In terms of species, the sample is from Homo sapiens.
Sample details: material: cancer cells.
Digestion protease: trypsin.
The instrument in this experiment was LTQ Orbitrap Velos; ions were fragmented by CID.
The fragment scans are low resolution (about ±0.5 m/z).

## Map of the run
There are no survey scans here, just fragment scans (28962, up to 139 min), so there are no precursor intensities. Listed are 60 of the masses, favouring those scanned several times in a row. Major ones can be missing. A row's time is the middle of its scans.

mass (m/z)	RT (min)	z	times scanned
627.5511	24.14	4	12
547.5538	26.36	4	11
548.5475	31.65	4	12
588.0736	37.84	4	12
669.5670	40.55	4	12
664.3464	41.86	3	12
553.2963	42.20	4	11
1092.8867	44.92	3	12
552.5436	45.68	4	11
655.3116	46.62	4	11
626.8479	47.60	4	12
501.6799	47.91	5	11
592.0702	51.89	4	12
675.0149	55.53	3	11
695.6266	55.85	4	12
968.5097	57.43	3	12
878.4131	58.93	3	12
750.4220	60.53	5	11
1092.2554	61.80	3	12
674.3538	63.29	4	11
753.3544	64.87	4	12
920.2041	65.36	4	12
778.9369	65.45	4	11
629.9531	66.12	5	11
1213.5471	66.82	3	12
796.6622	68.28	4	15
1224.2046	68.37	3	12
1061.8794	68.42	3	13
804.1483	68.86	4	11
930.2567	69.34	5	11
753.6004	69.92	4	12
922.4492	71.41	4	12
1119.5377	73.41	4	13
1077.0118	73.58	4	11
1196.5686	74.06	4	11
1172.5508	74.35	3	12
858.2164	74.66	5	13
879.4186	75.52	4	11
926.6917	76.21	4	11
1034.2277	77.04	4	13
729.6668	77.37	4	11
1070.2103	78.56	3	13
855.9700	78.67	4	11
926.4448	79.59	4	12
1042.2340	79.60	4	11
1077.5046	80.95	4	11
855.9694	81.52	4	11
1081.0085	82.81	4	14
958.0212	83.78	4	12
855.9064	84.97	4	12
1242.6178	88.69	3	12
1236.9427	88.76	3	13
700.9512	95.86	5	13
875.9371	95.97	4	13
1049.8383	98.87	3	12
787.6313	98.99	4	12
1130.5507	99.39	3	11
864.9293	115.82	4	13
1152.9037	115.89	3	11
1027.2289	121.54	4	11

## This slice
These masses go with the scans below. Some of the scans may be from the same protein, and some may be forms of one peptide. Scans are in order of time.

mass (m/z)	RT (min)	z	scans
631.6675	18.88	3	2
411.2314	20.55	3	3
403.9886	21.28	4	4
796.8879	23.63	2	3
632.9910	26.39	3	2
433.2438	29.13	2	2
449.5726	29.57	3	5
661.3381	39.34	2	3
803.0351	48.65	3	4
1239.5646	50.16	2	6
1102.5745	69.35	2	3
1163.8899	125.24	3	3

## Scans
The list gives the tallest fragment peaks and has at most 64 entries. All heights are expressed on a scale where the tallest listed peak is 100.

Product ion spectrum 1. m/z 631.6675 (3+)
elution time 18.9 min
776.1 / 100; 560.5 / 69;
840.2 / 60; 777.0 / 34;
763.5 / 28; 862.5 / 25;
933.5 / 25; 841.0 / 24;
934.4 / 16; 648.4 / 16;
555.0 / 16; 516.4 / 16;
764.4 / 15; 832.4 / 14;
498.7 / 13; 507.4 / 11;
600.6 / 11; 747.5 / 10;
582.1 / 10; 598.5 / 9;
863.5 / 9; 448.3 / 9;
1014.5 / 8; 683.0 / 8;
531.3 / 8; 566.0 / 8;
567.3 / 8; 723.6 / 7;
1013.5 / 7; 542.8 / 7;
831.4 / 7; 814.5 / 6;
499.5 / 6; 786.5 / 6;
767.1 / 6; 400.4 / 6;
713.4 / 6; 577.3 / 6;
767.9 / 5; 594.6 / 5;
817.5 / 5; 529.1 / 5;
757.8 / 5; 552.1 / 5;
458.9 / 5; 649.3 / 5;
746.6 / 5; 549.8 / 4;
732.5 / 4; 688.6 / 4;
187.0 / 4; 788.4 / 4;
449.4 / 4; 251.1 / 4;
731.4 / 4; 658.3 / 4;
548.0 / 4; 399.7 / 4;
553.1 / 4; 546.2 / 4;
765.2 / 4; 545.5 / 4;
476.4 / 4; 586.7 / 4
Peak identities:
448.3	y(4)
577.3	y(5)
648.4	y(6)
763.5	y(7)
862.5	y(8)
933.5	y(9)
531.3	y(10) 2+
582.1	y(11) 2+
683.0	y(13) 2+
747.5	y(14) 2+
498.7	y(14) 3+
776.1	y(15) 2+
840.2	y(16) 2+
560.5	y(16) 3+
400.4	b(4)
731.4	b(7)
832.4	b(8)
516.4	b(10) 2+
566.0	b(11) 2+
723.6	b(14) 2+
713.4	b(7)-H2O
814.5	b(8)-H2O
507.4	b(10)-H2O 2+
649.3	y(6) 13C
764.4	y(7) 13C
863.5	y(8) 13C
934.4	y(9) 13C
Ranked matches: {"TLKGETTTKAVDAETAEK": "99%"}
Source protein: Immunoglobulin G-binding protein G (spg, P06654, Streptococcus sp.), a common contaminant

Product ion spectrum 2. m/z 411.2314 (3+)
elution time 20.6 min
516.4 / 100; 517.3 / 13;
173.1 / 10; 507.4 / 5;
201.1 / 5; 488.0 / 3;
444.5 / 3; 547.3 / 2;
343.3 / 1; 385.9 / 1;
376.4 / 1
Peak identities: -
Ranked matches: unidentified

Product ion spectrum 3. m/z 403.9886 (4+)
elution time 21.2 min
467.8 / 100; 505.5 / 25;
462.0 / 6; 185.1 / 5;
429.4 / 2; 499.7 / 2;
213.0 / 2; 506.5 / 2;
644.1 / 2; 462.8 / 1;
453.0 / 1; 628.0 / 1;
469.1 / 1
Peak identities: -
Ranked matches: no peptide assigned

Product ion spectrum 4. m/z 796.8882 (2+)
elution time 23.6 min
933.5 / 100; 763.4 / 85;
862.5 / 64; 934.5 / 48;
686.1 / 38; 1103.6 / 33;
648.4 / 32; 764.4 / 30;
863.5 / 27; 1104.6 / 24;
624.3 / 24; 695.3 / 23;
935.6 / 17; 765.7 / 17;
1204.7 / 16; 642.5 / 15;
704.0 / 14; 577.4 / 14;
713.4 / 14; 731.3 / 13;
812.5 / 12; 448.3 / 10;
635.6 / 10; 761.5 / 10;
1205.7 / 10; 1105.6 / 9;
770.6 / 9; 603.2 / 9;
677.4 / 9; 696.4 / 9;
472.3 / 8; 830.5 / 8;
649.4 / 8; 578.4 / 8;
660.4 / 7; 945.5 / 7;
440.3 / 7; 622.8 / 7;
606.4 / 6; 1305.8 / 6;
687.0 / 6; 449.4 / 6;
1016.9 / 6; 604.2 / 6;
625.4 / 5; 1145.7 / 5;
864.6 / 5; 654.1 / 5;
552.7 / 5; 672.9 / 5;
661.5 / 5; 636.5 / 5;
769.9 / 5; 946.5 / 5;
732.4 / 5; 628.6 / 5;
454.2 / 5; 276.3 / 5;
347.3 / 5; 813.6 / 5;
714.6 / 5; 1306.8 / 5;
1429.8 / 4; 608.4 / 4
Relative to scan 1, this peptide measures about 300.22 Da lighter. Shared peaks include scan 1's y(4), y(5), y(6), y(7), y(8) and y(9).
Peak identities:
276.3	y(2)
347.3	y(3)
448.3	y(4)
577.4	y(5)
648.4	y(6)
763.4	y(7)
862.5	y(8)
933.5	y(9)
1103.6	y(10)
1204.7	y(11)
603.2	y(11) 2+
1305.8	y(12)
704.0	y(13) 2+
660.4	b(6)
731.3	b(7)
830.5	b(8)
945.5	b(9)
1145.7	b(11)
472.3	b(5)-H2O
642.5	b(6)-H2O
713.4	b(7)-H2O
812.5	b(8)-H2O
1429.8	b(14)-NH3
649.4	y(6) 13C
732.4	b(7) 13C
764.4	y(7) 13C
813.6	b(8)-H2O 13C
863.5	y(8) 13C
934.5	y(9) 13C
946.5	b(9) 13C
1104.6	y(10) 13C
1205.7	y(11) 13C
1306.8	y(12) 13C
Ranked matches: {"GETTTK[Acetyl]AVDAETAEK": "99%"}
Source protein: Immunoglobulin G-binding protein G (spg, P06654, Streptococcus sp.), a common contaminant

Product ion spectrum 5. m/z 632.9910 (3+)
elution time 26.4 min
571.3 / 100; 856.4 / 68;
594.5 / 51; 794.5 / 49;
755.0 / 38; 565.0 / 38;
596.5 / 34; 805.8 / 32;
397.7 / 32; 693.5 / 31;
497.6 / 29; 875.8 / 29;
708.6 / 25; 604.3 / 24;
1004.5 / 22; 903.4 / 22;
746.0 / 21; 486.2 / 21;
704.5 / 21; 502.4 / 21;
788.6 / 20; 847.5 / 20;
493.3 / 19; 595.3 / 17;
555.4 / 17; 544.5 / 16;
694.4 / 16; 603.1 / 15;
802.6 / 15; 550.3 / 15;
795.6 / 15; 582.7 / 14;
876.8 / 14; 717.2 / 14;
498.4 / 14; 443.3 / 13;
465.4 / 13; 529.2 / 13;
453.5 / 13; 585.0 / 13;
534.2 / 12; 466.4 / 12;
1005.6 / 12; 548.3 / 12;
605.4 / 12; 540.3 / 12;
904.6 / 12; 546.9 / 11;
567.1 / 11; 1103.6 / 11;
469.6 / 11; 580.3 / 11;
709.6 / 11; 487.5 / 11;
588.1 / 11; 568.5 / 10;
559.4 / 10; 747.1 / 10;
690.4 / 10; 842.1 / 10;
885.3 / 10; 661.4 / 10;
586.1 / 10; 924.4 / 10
Peak identities:
493.3	y(4)
693.5	y(6)
794.5	y(7)
555.4	y(10) 2+
704.5	y(13) 2+
755.0	y(14) 2+
805.8	y(15) 2+
856.4	y(16) 2+
571.3	y(16) 3+
788.6	b(8)
903.4	b(9)
1103.6	b(11)
603.1	b(12) 2+
802.6	b(16) 2+
397.7	y(7) 2+ or y(11)-H2O 3+
694.4	y(6) 13C
795.6	y(7) 13C
904.6	b(9) 13C
Ranked matches: {"GETTTKAVDAETAEKAFK": "99%"}
Source protein: Immunoglobulin G-binding protein G (spg, P06654, Streptococcus sp.), a common contaminant

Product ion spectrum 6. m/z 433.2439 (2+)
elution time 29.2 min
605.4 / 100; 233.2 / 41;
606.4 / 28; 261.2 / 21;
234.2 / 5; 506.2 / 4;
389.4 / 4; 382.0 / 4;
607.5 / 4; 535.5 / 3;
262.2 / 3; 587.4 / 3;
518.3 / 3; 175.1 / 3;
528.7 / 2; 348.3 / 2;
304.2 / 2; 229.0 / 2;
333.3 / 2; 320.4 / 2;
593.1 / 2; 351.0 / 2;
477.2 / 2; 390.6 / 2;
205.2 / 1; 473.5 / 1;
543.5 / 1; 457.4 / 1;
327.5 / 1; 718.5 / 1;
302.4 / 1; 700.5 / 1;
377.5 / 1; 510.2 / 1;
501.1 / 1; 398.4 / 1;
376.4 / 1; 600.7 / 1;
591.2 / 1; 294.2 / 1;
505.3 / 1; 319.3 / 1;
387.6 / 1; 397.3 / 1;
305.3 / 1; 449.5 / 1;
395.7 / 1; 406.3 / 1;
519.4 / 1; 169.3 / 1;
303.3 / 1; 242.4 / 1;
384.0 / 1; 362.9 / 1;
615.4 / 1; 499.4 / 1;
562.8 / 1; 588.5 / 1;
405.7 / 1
Peak identities:
175.1	y(1)
389.4	y(3)
518.3	y(4)
605.4	y(5)
261.2	b(2)
348.3	b(3)
587.4	y(5)-H2O
233.2	a(2)
320.4	a(3)
390.6	y(3) 13C
519.4	y(4) 13C
588.5	y(5)-H2O 13C
606.4	y(5) 13C
Ranked matches: {"FISETLR": "70%"}

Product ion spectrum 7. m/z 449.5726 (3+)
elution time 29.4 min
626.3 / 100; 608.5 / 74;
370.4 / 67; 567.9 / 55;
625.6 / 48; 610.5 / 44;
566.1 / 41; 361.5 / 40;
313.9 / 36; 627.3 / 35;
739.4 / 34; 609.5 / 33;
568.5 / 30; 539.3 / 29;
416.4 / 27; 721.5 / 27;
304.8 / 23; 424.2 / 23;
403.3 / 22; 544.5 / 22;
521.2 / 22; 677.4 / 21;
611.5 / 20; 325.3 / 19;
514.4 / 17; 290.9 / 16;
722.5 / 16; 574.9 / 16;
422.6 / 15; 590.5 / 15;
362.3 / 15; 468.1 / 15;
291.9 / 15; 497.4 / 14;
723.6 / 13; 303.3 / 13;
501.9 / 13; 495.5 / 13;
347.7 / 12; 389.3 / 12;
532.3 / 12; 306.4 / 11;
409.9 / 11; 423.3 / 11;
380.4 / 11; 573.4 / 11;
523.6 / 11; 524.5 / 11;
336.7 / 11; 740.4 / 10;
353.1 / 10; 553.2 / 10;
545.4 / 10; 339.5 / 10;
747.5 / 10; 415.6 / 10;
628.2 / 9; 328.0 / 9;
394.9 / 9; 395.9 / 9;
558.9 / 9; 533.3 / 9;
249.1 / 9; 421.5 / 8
Peak identities: -
Ranked matches: no confident match

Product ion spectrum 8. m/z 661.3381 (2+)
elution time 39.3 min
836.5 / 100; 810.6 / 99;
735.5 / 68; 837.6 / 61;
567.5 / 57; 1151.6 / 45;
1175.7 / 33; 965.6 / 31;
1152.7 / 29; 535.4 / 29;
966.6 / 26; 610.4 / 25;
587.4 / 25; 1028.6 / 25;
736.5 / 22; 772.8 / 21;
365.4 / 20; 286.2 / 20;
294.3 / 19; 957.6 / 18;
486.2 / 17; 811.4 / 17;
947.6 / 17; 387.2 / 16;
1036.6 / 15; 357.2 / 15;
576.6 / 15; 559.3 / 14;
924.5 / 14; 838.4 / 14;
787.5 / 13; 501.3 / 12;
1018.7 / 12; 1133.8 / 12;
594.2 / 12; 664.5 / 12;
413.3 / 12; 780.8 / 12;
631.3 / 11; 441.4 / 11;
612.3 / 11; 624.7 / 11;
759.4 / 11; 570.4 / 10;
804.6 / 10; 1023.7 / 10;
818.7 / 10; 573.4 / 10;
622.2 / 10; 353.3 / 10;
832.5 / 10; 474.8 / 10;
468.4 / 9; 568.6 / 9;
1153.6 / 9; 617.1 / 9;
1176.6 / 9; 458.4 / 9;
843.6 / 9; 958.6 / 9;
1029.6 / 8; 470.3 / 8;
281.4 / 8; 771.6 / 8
Peak identities:
294.3	y(2)
365.4	y(3)
535.4	y(4)
664.5	y(5)
735.5	y(6)
836.5	y(7)
965.6	y(8)
1036.6	y(9)
1151.6	y(10)
576.6	y(10) 2+
286.2	b(3)
357.2	b(4)
486.2	b(5)
587.4	b(6)
787.5	b(8)
957.6	b(9)
1028.6	b(10)
1175.7	b(11)
947.6	y(8)-H2O
567.5	y(10)-H2O 2+
468.4	b(5)-H2O
470.3	b(9)-H2O 2+
458.4	a(5)
736.5	y(6) 13C
837.6	y(7) 13C
958.6	b(9) 13C
1029.6	b(10) 13C
1152.7	y(10) 13C
1176.6	b(11) 13C
Ranked matches: {"AVDAETAEK[Acetyl]AFK": "99%"}
Source protein: Immunoglobulin G-binding protein G (spg, P06654, Streptococcus sp.), a common contaminant

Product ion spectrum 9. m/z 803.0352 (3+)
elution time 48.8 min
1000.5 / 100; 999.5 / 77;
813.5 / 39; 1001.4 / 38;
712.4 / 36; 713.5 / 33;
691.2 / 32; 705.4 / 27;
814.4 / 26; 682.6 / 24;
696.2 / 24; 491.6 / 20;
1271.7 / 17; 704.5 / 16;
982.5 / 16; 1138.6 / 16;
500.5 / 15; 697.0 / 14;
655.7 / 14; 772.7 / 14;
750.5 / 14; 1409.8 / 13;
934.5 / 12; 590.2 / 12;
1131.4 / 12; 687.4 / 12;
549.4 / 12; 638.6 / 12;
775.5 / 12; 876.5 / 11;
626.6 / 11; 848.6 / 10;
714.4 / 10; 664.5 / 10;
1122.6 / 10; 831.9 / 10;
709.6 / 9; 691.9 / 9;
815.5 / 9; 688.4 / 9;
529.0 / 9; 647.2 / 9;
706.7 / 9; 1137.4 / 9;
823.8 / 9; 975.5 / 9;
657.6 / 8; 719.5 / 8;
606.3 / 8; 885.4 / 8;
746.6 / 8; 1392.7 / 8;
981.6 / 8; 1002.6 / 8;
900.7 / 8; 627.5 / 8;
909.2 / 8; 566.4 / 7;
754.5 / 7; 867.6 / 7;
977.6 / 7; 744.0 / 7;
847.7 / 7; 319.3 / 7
Peak identities:
319.3	y(3)
712.4	y(6)
813.5	y(7)
999.5	y(8)
500.5	y(8) 2+
885.4	y(16) 2+
867.6	b(7)
981.6	b(8)
1137.4	b(10)
655.7	b(12) 2+
848.6	b(15) 2+
1131.4	b(20) 2+
982.5	y(8)-NH3
549.4	y(5) or b(4)-H2O
814.4	y(7) 13C
Ranked matches: {"FKQYANDNGVDGVWTYDDATK": "99%"}
Source protein: Immunoglobulin G-binding protein G (spg, P06654, Streptococcus sp.), a common contaminant

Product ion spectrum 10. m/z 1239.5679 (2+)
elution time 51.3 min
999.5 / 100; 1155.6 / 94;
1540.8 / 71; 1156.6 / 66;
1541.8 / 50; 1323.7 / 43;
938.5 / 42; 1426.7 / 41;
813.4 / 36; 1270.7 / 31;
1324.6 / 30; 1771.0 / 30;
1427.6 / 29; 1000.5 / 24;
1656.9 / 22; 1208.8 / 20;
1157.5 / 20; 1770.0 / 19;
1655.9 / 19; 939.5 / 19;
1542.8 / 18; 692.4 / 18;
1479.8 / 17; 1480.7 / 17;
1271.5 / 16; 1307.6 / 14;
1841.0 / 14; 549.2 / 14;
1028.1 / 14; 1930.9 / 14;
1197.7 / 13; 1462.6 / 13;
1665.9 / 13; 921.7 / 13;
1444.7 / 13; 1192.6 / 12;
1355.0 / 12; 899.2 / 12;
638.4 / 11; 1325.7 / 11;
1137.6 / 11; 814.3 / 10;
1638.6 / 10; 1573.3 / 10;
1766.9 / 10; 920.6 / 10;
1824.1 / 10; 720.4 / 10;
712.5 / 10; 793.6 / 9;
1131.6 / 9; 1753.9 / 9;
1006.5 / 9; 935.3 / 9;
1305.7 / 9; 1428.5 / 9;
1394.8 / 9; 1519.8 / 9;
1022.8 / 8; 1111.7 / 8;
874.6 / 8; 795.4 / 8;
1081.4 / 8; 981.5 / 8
Against scan 9, the neutral mass is about 71.04 Da heavier. Shared peaks include that scan's y(6), y(7) and y(8). Moved by the same mass: scan 9's b(7) to 938.5 (b(8) here), b(10) to 1208.8 (b(11) here).
Peak identities:
712.5	y(6)
813.4	y(7)
999.5	y(8)
1155.6	y(10)
1270.7	y(11)
1426.7	y(13)
1540.8	y(14)
1655.9	y(15)
1770.0	y(16)
1841.0	y(17)
638.4	b(5)
938.5	b(8)
1208.8	b(11)
1323.7	b(12)
1479.8	b(14)
1665.9	b(15)
1766.9	b(16)
981.5	y(8)-H2O
1137.6	y(10)-H2O
692.4	b(6)-NH3
1305.7	b(12)-H2O
814.3	y(7) 13C
939.5	b(8) 13C
1000.5	y(8) 13C
1156.6	y(10) 13C
1271.5	y(11) 13C
1324.6	b(12) 13C
1427.6	y(13) 13C
1480.7	b(14) 13C
1541.8	y(14) 13C
1656.9	y(15) 13C
Ranked matches: {"AFKQYANDNGVDGVWTYDDATK": "99%"}
Source protein: Immunoglobulin G-binding protein G (spg, P06654, Streptococcus sp.), a common contaminant

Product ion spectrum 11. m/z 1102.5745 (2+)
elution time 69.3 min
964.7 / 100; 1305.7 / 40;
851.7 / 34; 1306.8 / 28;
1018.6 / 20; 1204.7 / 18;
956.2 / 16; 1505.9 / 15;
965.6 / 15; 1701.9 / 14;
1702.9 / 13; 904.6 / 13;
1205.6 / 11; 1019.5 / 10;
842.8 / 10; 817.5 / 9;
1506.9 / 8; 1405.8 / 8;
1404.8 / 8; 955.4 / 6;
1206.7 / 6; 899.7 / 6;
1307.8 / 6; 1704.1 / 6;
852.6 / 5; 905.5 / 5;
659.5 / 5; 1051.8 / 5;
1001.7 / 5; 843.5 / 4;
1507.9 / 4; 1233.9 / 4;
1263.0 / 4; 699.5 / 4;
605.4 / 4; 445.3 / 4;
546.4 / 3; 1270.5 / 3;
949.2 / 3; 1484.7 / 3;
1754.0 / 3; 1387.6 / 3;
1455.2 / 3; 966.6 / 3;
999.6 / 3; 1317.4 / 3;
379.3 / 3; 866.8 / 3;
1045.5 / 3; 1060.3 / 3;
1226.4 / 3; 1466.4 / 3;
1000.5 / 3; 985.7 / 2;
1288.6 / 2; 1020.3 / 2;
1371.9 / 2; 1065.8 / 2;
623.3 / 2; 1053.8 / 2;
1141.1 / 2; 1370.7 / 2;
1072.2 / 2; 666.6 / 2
Peak identities:
445.3	y(4)
546.4	y(5)
659.5	y(6)
817.5	y(8)
904.6	y(9)
1018.6	y(10)
1204.7	y(11)
1305.7	y(12)
1404.8	y(13)
1505.9	y(14)
1701.9	y(16)
851.7	y(16) 2+
964.7	y(18) 2+
699.5	b(6)
899.7	b(8)
842.8	y(16)-H2O 2+
1370.7	b(12)-NH3
905.5	y(9) 13C
1019.5	y(10) 13C
1205.6	y(11) 13C
1306.8	y(12) 13C
1405.8	y(13) 13C
1506.9	y(14) 13C
1702.9	y(16) 13C
Ranked matches: {"YLPEPVTVTWNSGTLTNGVR": "99%"}

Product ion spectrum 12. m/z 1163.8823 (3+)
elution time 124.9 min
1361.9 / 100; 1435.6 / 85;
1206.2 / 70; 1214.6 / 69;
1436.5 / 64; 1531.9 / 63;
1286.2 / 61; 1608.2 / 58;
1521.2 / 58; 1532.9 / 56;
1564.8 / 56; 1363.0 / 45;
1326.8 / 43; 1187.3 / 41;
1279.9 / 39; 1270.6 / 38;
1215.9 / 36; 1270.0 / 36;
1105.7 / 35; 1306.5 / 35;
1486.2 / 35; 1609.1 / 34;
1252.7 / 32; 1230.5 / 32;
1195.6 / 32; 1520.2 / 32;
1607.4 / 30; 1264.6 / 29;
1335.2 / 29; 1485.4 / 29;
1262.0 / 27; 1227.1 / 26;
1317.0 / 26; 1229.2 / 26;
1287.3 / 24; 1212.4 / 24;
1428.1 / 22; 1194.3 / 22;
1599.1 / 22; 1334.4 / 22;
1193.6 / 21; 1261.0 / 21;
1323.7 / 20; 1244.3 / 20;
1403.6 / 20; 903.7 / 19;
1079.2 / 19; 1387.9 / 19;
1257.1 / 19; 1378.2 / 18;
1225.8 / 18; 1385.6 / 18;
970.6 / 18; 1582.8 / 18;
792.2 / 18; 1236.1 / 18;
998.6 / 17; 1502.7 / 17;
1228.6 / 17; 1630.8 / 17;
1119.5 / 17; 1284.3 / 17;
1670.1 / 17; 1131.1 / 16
Peak identities:
1215.9	y(11)
1206.2	y(22) 2+
1326.8	y(24) 2+
1485.4	y(27) 2+
1521.2	y(28) 2+
1608.2	y(30) 2+
1279.9	b(12)
1582.8	b(15)
Ranked matches: {"FQSSAVM[+15.9949]ALQEACEAYLVGLFEDTN[+0.9840]LCAIHAK": "30%", "FQSSAVM[+15.9949]ALQ[+0.9840]EACEAYLVGLFEDTNLCAIHAK": "10%"}
The peaks do not settle the modification site.
Source protein: Histone H3.1 (H3C1, P68431), if the peptide is right

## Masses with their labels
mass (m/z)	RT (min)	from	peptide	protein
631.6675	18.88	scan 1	TLKGETTTKAVDAETAEK	spg of Streptococcus sp., a contaminant
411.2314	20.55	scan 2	unknown	-
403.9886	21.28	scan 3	unknown	-
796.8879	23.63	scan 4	GETTTK[Acetyl]AVDAETAEK	spg of Streptococcus sp., a contaminant
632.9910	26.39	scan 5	GETTTKAVDAETAEKAFK	spg of Streptococcus sp., a contaminant
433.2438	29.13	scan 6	FISETLR (uncertain)	-
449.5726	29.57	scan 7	unknown	-
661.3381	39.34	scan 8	AVDAETAEK[Acetyl]AFK	spg of Streptococcus sp., a contaminant
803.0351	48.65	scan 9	FKQYANDNGVDGVWTYDDATK	spg of Streptococcus sp., a contaminant
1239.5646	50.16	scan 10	AFKQYANDNGVDGVWTYDDATK	spg of Streptococcus sp., a contaminant
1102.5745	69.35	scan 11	YLPEPVTVTWNSGTLTNGVR	-
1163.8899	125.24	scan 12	FQSSAVM[+15.9949]ALQEACEAYLVGLFEDTN[+0.9840]LCAIHAK (only a guess)	H3C1, if the peptide is right

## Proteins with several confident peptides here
- Scans 1, 4, 5, 8, 9 and 10: 6 peptides of Immunoglobulin G-binding protein G (spg, P06654, Streptococcus sp.), a common contaminant. These scans cover residues 307-346 of its 448 residues.